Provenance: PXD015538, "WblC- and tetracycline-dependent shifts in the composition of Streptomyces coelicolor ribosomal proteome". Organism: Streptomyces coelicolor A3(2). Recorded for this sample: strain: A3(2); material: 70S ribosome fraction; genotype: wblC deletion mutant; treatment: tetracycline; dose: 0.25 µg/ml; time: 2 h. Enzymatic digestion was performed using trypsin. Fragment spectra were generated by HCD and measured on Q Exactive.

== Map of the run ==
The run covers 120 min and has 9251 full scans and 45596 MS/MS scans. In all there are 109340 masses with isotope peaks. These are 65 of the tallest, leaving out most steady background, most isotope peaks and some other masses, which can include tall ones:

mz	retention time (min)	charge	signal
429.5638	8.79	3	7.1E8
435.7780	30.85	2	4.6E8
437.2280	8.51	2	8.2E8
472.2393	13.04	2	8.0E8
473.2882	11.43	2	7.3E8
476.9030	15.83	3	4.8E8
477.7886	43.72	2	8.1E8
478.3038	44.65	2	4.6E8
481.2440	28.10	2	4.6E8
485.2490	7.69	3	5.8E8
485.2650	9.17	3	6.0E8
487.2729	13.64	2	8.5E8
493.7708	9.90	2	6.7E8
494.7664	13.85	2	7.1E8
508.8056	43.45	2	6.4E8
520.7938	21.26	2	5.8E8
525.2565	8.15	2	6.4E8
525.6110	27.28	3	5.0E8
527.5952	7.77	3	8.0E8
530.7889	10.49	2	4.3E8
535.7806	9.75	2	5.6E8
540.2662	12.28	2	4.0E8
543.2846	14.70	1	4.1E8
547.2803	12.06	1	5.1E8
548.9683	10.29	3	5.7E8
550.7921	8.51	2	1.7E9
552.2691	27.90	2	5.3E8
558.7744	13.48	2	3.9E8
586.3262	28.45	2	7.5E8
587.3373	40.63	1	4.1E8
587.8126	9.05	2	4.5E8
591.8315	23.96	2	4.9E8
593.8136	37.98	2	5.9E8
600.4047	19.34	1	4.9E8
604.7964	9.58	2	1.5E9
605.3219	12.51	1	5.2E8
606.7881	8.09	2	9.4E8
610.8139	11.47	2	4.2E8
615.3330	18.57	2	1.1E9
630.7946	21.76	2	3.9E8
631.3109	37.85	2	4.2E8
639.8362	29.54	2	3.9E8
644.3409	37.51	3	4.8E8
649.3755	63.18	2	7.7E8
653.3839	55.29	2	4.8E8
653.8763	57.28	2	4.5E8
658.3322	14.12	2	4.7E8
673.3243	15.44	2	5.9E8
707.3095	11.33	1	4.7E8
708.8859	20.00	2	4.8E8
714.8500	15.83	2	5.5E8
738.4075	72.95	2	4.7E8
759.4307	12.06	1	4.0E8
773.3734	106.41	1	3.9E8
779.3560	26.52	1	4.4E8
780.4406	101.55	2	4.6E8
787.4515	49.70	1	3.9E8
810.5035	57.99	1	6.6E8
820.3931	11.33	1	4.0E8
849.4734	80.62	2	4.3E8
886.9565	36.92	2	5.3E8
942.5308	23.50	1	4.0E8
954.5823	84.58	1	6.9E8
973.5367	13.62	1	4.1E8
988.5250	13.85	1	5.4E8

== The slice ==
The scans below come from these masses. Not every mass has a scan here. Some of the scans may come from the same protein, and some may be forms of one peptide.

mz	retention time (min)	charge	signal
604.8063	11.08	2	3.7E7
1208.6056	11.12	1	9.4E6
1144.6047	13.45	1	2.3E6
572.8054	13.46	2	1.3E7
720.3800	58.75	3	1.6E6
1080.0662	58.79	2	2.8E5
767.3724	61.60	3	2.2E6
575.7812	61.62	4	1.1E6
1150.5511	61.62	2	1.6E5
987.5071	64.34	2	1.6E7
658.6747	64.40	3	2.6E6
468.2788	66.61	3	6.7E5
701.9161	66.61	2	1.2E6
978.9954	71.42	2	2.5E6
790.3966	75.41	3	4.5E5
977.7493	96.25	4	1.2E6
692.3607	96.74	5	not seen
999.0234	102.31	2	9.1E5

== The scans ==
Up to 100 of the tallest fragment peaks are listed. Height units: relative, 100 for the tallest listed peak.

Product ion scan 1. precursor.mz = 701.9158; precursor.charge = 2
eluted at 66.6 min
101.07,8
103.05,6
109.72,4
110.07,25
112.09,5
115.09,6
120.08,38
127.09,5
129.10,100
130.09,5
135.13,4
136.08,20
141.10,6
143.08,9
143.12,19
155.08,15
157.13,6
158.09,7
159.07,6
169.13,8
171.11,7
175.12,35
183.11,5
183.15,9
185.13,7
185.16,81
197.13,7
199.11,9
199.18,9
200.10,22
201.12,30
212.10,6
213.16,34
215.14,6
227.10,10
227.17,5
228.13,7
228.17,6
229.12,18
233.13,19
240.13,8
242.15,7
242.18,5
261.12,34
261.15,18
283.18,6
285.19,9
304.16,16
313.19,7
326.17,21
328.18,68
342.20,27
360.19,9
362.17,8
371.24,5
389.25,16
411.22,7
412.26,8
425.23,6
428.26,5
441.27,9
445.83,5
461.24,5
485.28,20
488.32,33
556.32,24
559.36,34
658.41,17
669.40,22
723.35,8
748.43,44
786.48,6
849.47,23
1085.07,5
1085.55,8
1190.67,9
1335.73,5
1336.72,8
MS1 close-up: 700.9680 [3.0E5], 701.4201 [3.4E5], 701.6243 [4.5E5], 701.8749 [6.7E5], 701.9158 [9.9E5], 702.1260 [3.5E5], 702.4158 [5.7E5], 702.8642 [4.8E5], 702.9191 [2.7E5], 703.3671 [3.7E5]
Assignment: VIDLLTPYVKGGK
Certainty: 0.99
Fragment assignments: y3 261.15, y4 389.25, y5 488.32, y7 748.43, y8 849.47, y8(2+) 425.23, y11 1190.67, b2 213.16, b3 328.18, b4 441.27, y1-H2O 129.10, y1-NH3 130.09, y4-H2O 371.24, a2 185.16, internal VKG 285.19, internal IDL 342.20, internal PYV 360.19, internal TPY 362.17, imm. Y 136.08

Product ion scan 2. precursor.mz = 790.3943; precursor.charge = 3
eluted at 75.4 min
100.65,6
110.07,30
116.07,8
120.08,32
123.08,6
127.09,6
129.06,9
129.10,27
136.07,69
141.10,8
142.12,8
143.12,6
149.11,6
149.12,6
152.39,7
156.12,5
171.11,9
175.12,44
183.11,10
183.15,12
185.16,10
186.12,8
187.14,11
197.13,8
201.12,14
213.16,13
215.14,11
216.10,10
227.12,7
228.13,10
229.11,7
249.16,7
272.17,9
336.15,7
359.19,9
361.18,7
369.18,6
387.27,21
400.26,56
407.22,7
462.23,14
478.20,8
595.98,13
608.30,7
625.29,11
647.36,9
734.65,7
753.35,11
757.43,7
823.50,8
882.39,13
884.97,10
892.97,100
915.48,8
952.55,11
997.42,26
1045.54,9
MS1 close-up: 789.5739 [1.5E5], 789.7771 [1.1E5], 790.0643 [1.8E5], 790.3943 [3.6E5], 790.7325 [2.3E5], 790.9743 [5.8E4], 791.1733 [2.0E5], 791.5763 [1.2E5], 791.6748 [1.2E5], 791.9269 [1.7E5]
Assignment: GKVFNTLGEVLNVDEQYTGER with an M+1 precursor
Certainty: 0.90
Fragment assignments: y1 175.12, y3 361.18, y4 462.23, y5 625.29, y6 753.35, y7 882.39, y8 997.42, b2 186.12, imm. F 120.08, imm. Y 136.07

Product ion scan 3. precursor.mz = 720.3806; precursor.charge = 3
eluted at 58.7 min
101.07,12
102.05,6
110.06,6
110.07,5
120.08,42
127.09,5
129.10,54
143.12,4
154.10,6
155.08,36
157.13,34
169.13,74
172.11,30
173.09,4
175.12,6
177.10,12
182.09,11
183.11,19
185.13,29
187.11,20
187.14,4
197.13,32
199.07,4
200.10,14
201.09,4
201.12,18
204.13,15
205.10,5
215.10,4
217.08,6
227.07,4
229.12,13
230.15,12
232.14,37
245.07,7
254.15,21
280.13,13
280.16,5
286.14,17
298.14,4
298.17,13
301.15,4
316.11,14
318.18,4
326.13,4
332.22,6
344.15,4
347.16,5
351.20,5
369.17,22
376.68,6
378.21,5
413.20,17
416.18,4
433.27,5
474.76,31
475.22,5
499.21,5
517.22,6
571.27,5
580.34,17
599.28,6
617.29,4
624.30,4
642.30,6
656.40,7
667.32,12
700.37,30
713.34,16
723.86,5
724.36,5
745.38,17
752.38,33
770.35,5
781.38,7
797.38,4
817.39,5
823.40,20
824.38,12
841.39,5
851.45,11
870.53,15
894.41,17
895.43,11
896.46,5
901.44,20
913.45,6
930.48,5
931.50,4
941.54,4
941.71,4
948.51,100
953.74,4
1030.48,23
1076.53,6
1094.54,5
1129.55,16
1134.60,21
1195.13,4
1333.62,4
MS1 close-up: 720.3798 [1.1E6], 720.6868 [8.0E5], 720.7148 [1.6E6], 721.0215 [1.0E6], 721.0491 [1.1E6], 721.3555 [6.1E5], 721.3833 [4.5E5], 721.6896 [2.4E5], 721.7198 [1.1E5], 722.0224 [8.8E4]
Assignment: QAPVTDTGAAISVPVGDFTKGK
Certainty: 0.99
Fragment assignments: y2 204.13, y3 332.22, y4 433.27, y5 580.34, y7 752.38, y8 851.45, y9 948.51, y9(2+) 474.76, y11 1134.60, b2 200.10, b7 713.34, b8 770.35, b9 841.39, y1-H2O 129.10, y2-NH3 187.11, y9-H2O 930.48, b2-H2O 182.09, b3-NH3 280.13, b4-H2O 378.21, b9-H2O 823.40, b10-H2O 894.41, b12-H2O 1094.54, a1 101.07, a2 172.11, internal PVG 254.15, internal PVT-H2O 280.16, internal PVT 298.17, internal PVGD 369.17, internal PVTD 413.20, internal PVTDTG 571.27, imm. F 120.08
Further peaks fit a co-eluting peptide: LAEDVADLGFVESNPKQDGR [z=3] - y1 175.12, b2 185.13, y2 232.14, y3 347.16, y6 700.37, y8 901.44, y9 1030.48, y10 1129.55

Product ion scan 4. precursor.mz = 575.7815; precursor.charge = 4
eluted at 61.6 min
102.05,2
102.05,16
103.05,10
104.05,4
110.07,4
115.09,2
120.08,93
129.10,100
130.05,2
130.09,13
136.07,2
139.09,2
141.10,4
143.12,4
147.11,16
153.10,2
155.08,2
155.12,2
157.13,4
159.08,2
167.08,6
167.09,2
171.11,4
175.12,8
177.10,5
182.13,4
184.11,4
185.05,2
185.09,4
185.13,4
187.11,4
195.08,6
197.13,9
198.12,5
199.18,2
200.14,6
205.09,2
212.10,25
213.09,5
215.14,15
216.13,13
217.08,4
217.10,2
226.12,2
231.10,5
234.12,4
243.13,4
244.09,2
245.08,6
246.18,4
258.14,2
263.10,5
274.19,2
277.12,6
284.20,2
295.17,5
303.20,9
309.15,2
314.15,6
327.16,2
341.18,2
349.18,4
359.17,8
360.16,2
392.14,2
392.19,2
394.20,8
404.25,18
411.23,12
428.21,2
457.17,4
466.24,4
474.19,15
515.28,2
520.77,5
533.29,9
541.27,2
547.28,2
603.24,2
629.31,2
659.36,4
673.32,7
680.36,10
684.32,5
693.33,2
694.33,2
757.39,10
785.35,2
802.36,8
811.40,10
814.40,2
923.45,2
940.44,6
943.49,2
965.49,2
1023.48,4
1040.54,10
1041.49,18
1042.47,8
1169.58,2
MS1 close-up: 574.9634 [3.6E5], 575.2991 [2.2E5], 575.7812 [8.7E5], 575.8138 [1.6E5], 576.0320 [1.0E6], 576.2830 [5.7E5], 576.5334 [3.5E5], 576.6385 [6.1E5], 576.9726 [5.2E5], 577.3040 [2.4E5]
Assignment: KAPNFDELESKTEMFETGVK
Certainty: 0.99
Fragment assignments: y1 147.11, y2 246.18, y3 303.20, y4 404.25, y5 533.29, y6 680.36, y7 811.40, y8 940.44, y9 1041.49, y10 1169.58, y12(2+) 693.33, y14(2+) 814.40, b2 200.14, b4 411.23, b6 673.32, b7 802.36, y1-H2O 129.10, y1-NH3 130.09, y5-H2O 515.28, y5-H2O(2+) 258.14, y9-H2O 1023.48, y12-H2O(2+) 684.32, y18-NH3(2+) 1042.47, b2-H2O 182.13, b4-NH3 394.20, b5-NH3 541.27, internal TG 159.08, internal PN-CO 184.11, internal SK-H2O 198.12, internal PN 212.10, internal TE-H2O 213.09, internal EL-CO 215.14, internal SK 216.13, internal ES 217.08, internal TE 231.10, internal EL 243.13, internal DE 245.08, internal FD 263.10, internal FE 277.12, internal PNF 359.17, internal FDE 392.14, internal PNFD 474.19, internal PNFDE 603.24, imm. E 102.05, imm. M 104.05, imm. F 120.08
Further peaks fit a co-eluting peptide: LGLAGFEPSVSSGHLTR [z=3] - b2 171.11, y1 175.12, b3 284.20, y7 757.39, y9 943.49, y10 1040.54

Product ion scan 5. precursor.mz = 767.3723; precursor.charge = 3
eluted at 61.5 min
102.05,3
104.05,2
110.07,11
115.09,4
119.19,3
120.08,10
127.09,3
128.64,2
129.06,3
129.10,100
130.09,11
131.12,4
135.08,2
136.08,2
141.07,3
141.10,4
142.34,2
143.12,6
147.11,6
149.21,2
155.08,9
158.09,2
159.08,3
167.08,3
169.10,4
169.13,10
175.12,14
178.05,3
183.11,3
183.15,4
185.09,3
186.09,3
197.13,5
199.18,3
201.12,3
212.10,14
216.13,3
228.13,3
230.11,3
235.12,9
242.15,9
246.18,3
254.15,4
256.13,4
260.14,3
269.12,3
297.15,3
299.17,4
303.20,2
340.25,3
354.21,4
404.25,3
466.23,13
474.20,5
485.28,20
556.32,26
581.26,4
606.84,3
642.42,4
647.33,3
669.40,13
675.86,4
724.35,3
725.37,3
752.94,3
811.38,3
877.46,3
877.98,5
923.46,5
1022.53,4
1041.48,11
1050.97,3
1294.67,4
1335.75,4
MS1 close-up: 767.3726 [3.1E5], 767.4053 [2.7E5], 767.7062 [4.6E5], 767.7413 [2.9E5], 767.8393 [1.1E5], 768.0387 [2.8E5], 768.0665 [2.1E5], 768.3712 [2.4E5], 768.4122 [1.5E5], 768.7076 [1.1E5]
Same neutral mass as scan 4, in a different charge state and at about the same time. The peaks in common include that scan's y1, y2, y3, y4 and y9.
Assignment: KAPNFDELESKTEMFETGVK
Certainty: 0.90
Fragment assignments: y1 147.11, y2 246.18, y3 303.20, y4 404.25, y9 1041.48, y18(2+) 1050.97, y1-H2O 129.10, y1-NH3 130.09, b2-NH3 183.11, imm. E 102.05, imm. M 104.05, imm. F 120.08

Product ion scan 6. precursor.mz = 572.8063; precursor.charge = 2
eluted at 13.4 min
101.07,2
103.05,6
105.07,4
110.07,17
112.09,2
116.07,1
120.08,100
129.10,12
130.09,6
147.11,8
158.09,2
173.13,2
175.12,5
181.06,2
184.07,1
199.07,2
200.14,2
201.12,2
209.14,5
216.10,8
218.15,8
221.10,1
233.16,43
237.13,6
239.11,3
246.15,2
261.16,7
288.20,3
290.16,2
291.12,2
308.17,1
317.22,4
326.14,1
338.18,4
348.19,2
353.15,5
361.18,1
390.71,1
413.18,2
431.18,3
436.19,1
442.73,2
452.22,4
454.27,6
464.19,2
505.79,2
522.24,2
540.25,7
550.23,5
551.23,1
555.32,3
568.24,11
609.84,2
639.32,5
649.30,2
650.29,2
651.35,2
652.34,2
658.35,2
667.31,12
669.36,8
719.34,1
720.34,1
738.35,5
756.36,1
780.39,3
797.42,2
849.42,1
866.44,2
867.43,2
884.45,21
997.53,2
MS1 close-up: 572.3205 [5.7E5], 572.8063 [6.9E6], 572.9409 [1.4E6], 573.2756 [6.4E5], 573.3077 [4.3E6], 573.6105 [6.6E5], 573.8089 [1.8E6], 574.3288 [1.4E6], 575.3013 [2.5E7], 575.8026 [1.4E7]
Assignment: FLSQNTHVAK
Certainty: 0.99
Fragment assignments: y1 147.11, y2 218.15, y3 317.22, y4 454.27, y5 555.32, y6 669.36, y7 797.42, y8 884.45, y8(2+) 442.73, y9 997.53, b2 261.16, b3 348.19, y1-H2O 129.10, y1-NH3 130.09, y2-H2O 200.14, y2-NH3 201.12, y6-H2O 651.35, y6-NH3 652.34, y7-NH3 780.39, y8-H2O 866.44, y8-NH3 867.43, a2 233.16, internal HV-CO 209.14, internal SQ 216.10, internal TH-H2O 221.10, internal HV 237.13, internal TH 239.11, internal HVA 308.17, internal THV 338.18, internal NTH 353.15, internal SQNT 431.18, internal NTHV 452.22, imm. Q 101.07, imm. H 110.07, imm. F 120.08

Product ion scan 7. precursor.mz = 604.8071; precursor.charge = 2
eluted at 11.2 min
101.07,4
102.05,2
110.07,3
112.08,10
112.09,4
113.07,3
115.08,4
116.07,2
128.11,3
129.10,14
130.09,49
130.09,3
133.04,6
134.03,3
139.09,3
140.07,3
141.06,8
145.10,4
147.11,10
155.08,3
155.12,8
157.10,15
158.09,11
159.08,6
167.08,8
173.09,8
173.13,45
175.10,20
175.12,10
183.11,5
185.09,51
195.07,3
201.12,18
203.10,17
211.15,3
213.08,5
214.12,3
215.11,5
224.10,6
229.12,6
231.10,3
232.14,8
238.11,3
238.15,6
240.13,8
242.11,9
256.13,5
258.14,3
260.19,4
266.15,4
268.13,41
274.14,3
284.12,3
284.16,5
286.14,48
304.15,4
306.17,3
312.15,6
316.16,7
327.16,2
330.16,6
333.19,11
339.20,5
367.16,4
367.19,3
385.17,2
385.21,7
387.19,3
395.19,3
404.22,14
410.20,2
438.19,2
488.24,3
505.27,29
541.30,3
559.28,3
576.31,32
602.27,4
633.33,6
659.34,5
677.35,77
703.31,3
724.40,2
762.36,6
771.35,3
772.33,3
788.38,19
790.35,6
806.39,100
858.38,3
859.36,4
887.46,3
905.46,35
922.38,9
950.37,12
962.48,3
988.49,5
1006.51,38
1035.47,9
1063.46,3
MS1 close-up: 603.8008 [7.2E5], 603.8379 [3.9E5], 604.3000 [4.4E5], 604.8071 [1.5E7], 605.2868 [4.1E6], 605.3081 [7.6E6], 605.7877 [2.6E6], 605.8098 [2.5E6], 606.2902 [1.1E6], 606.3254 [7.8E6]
Assignment: TTTVETATATGR
Certainty: 0.99
Fragment assignments: y1 175.12, y2 232.14, y3 333.19, y4 404.22, y5 505.27, y6 576.31, y7 677.35, y8 806.39, y9 905.46, y10 1006.51, b2 203.10, b3 304.15, y1-NH3 158.09, y2-NH3 215.11, y3-NH3 316.16, y4-NH3 387.19, y5-NH3 488.24, y6-NH3 559.28, y7-H2O 659.34, y8-H2O 788.38, y8-NH3(2+) 395.19, y9-H2O 887.46, y10-H2O 988.49, b2-H2O 185.09, b3-H2O 286.14, b4-H2O 385.21, a2 175.10, internal TG-H2O 141.06, internal TA-CO 145.10, internal TA-H2O 155.08, internal TG 159.08, internal TA 173.09, internal TV-CO 173.13, internal TV-H2O 183.11, internal TV 201.12, internal ET-H2O 213.08, internal VE 229.12, internal ET 231.10, internal TAT-H2O 256.13, internal TAT 274.14, internal TVE-H2O 312.15, internal TVE 330.16, imm. E 102.05, imm. R-NH3 112.09

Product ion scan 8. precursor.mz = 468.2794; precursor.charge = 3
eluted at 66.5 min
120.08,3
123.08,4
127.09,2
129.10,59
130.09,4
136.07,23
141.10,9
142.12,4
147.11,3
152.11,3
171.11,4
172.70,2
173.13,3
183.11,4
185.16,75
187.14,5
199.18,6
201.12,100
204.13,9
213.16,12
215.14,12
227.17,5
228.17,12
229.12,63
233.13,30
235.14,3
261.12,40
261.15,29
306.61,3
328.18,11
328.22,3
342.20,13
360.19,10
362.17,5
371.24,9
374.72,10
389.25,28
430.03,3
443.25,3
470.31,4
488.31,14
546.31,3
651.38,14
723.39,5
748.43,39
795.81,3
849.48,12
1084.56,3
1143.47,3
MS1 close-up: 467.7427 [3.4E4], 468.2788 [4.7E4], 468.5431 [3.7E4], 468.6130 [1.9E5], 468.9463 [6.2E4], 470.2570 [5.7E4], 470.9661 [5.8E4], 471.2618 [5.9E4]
The same neutral mass as scan 1, at another charge and at about the same time. Shared peaks include scan 1's b2, b3, y3, y4, y5, y7 and y8.
Assignment: VIDLLTPYVKGGK
Certainty: 0.99
Fragment assignments: y1 147.11, y2 204.13, y3 261.15, y4 389.25, y5 488.31, y6 651.38, y7 748.43, y7(2+) 374.72, y8 849.48, b2 213.16, b3 328.18, y1-H2O 129.10, y1-NH3 130.09, y4-H2O 371.24, a2 185.16, internal LLT 328.22, internal IDL 342.20, internal PYV 360.19, internal TPY 362.17, internal DLLT 443.25, imm. Y 136.07

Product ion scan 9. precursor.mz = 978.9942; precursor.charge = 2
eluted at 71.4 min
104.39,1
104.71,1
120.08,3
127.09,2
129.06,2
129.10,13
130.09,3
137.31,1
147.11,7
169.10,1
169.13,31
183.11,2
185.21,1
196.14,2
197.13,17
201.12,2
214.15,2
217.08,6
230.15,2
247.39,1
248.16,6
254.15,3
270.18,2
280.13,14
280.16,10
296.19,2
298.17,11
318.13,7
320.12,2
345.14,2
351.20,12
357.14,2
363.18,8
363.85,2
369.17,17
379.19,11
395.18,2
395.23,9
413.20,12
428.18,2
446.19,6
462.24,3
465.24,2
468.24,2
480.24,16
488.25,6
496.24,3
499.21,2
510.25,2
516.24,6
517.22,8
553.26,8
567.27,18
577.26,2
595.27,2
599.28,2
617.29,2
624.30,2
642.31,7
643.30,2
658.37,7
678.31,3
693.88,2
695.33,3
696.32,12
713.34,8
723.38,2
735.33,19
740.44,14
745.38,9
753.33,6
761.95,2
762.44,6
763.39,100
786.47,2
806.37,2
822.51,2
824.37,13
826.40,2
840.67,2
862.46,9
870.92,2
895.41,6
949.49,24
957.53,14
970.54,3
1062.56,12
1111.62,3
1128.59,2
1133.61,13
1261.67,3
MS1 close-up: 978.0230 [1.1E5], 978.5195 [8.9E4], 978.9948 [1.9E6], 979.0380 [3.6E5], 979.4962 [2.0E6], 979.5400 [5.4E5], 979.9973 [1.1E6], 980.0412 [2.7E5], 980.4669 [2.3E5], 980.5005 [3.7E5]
Assignment: (-17.03)-QAPVTDTGAAISVPVGDFTK
Certainty: 0.99
Fragment assignments: y1 147.11, y2 248.16, y3 395.23, y4 510.25, y5 567.27, y7 763.39, y8 862.46, y9 949.49, y10 1062.56, y11 1133.61, y13 1261.67, b3 280.13, b4 379.19, b5 480.24, b6 595.27, b7 696.32, b8 753.33, b9 824.37, b10 895.41, y1-H2O 129.10, y1-NH3 130.09, y2-H2O 230.15, y7-H2O 745.38, b6-H2O 577.26, b7-H2O 678.31, b8-H2O 735.33, b9-H2O 806.37, a4 351.20, internal GA 129.06, internal AP 169.10, internal PV-CO 169.13, internal VT-H2O 183.11, internal PV 197.13, internal VT 201.12, internal TD 217.08, internal PVG 254.15, internal PVT-H2O 280.16, internal VPV 296.19, internal PVT 298.17, internal TDT 318.13, internal GDF 320.12, internal DTGA 345.14, internal PVGD 369.17, internal PVTD 413.20, internal PVGDF 516.24, internal PVGDFT 617.29, imm. F 120.08

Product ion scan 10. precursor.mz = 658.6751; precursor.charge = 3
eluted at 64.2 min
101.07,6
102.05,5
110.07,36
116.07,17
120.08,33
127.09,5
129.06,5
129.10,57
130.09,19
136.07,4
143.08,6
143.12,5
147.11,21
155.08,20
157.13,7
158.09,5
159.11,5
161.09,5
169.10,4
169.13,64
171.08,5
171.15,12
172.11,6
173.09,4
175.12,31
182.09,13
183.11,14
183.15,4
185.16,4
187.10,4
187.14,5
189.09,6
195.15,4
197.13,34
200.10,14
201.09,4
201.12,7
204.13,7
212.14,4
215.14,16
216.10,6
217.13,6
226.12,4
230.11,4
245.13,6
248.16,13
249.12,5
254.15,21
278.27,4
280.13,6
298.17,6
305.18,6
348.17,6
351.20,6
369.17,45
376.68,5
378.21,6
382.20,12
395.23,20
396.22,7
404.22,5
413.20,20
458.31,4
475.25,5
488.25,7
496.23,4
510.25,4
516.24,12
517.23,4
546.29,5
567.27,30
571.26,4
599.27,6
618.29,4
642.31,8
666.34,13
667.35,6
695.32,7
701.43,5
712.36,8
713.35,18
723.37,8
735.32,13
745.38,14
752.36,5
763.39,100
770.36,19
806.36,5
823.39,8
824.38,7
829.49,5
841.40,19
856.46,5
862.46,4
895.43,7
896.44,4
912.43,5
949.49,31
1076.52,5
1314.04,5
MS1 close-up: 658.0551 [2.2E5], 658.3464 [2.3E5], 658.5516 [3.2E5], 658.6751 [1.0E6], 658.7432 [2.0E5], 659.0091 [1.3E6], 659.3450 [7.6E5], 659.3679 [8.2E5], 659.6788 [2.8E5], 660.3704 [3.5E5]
Compared with scan 9, the neutral mass is about 17.03 Da heavier. Shared peaks include scan 9's y1, y2, y3, y4, y5, y7, y8 and y9. Moved by the same mass: scan 9's b4 to 396.22, b7 to 713.35, b8 to 770.36, b9 to 841.40, b10 to 912.43.
Assignment: QAPVTDTGAAISVPVGDFTK
Certainty: 0.99
Fragment assignments: y1 147.11, y2 248.16, y3 395.23, y4 510.25, y5 567.27, y6 666.34, y7 763.39, y7(2+) 382.20, y8 862.46, y9 949.49, y9(2+) 475.25, b2 200.10, b4 396.22, b7 713.35, b8 770.36, b9 841.40, b10 912.43, y1-H2O 129.10, y1-NH3 130.09, y2-NH3(2+) 116.07, y7-H2O 745.38, b2-H2O 182.09, b3-NH3 280.13, b4-H2O 378.21, b7-H2O 695.32, b8-H2O 752.36, b9-H2O 823.39, b9-NH3 824.38, a1 101.07, a2 172.11, internal GA 129.06, internal AA 143.08, internal SV-CO 159.11, internal AP 169.10, internal PV-CO 169.13, internal VT-H2O 183.11, internal SV 187.10, internal PV 197.13, internal VT 201.12, internal TGA 230.11, internal FT 249.12, internal PVG 254.15, internal PVT 298.17, internal PVGD 369.17, internal PVTD 413.20, internal PVGDF 516.24, imm. F 120.08

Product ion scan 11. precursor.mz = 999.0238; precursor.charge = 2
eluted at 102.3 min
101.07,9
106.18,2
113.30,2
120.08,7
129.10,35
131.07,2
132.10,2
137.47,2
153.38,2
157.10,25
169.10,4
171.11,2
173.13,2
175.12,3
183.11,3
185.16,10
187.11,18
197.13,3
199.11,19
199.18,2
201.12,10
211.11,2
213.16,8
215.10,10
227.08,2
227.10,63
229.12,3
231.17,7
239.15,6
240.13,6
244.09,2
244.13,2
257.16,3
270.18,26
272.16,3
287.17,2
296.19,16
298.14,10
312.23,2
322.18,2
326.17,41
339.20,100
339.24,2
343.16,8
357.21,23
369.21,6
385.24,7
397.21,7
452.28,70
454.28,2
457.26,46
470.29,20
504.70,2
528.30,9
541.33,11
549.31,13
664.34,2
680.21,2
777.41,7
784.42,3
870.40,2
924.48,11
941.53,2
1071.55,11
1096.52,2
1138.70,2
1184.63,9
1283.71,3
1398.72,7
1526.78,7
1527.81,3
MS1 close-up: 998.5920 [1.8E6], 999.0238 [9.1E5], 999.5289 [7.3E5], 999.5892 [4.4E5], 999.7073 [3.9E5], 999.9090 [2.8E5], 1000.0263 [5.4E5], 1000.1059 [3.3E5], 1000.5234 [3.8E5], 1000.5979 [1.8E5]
Assignment: DVQKQDVLFFIDNIFR
Certainty: 0.99
Fragment assignments: y1 175.12, y2 322.18, y4 549.31, y5 664.34, y6 777.41, y7 924.48, y8 1071.55, y9 1184.63, y10 1283.71, y11 1398.72, y12 1526.78, b2 215.10, b3 343.16, a2 187.11, imm. Q 101.07, imm. F 120.08

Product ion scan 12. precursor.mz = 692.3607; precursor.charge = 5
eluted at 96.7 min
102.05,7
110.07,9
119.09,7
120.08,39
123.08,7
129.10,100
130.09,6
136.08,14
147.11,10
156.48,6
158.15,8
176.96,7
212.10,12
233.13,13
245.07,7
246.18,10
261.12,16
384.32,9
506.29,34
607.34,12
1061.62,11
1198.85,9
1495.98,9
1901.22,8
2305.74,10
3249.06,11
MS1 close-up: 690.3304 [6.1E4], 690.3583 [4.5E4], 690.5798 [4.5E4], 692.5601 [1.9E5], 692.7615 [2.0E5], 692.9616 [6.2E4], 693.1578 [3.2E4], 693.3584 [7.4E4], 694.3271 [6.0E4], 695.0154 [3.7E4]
Assignment: KAPNFDELESKTEM(+15.99)FETGVKVIDLLTPYVK
Certainty: 0.60
Runners-up: none of these, 0.40
Fragment assignments: y1 147.11, y2 246.18, y4 506.29, y5 607.34, y9 1061.62, y1-H2O 129.10, y1-NH3 130.09, imm. E 102.05, imm. F 120.08, imm. Y 136.08

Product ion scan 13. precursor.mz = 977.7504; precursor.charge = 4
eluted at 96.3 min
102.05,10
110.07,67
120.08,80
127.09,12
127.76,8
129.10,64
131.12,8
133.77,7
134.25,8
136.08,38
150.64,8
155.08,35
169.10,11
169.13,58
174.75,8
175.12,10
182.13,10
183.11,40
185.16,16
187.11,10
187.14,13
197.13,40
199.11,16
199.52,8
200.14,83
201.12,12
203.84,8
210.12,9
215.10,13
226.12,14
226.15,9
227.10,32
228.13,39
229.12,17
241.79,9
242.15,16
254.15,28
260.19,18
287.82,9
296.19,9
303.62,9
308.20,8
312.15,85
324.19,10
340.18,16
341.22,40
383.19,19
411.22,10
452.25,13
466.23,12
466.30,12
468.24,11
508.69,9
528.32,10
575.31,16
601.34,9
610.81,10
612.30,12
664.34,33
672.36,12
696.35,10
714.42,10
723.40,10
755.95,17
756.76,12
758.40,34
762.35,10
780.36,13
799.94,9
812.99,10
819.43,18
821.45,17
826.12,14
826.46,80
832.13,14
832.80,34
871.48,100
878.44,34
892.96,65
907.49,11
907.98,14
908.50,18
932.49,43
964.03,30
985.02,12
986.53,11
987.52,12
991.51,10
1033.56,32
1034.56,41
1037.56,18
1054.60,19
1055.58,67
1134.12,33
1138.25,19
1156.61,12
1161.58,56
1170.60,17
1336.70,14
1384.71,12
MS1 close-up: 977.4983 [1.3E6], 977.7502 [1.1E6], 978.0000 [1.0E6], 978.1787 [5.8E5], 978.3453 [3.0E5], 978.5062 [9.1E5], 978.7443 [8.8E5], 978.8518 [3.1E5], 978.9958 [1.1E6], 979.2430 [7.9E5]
Assignment: VIGPVVDVEFPVDAM(+15.99)PEIYNALHVEVADPAKEGELK with an M+2 precursor
Certainty: 0.85
Runners-up: none of these, 0.15
Fragment assignments: y2 260.19, y5 575.31, y8 871.48, y9 986.53, y11 1156.61, y13 1384.71, y21(2+) 1161.58, b5 466.30, b9 908.50, b10 1055.58, y1-H2O 129.10, b10-H2O 1037.56, a2 185.16, internal GPV 254.15, internal PVV 296.19, internal PVD 312.15, internal PEI 340.18, internal PVDA 383.19, internal PVVD 411.22, internal PAKEGE 612.30, imm. E 102.05, imm. H 110.07, imm. F 120.08, imm. Y 136.08

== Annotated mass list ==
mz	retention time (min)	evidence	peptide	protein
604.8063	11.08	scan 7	TTTVETATATGR	atpD
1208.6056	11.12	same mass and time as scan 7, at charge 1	TTTVETATATGR	atpD
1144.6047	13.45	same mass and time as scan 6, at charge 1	FLSQNTHVAK	atpD
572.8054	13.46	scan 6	FLSQNTHVAK	atpD
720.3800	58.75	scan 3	QAPVTDTGAAISVPVGDFTKGK	atpD
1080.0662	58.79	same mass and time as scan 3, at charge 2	QAPVTDTGAAISVPVGDFTKGK	atpD
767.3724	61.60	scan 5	KAPNFDELESKTEMFETGVK	atpD
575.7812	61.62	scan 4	KAPNFDELESKTEMFETGVK	atpD
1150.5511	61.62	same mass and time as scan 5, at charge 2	KAPNFDELESKTEMFETGVK	atpD
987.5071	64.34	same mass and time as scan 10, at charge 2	QAPVTDTGAAISVPVGDFTK	atpD
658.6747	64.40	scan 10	QAPVTDTGAAISVPVGDFTK	atpD
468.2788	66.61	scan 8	VIDLLTPYVKGGK	atpD
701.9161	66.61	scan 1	VIDLLTPYVKGGK	atpD
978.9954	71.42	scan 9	(-17.03)-QAPVTDTGAAISVPVGDFTK	atpD
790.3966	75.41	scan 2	GKVFNTLGEVLNVDEQYTGER with an M+1 precursor	atpD
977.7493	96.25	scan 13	VIGPVVDVEFPVDAM(+15.99)PEIYNALHVEVADPAKEGELK with an M+2 precursor	atpD
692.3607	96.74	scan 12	KAPNFDELESKTEM(+15.99)FETGVKVIDLLTPYVK (uncertain)	atpD, if the peptide is right
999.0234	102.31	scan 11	DVQKQDVLFFIDNIFR	atpD

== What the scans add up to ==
- Scans 1, 2, 3, 4, 5, 6, 7, 8, 9, 10, 11 and 13: 9 peptides of ATP synthase subunit beta (atpD, P0A300). These scans cover residues 2-13, 17-52, 81-121, 127-159, 247-262 and 415-424 of its 478 residues. Scan 12 may belong here too.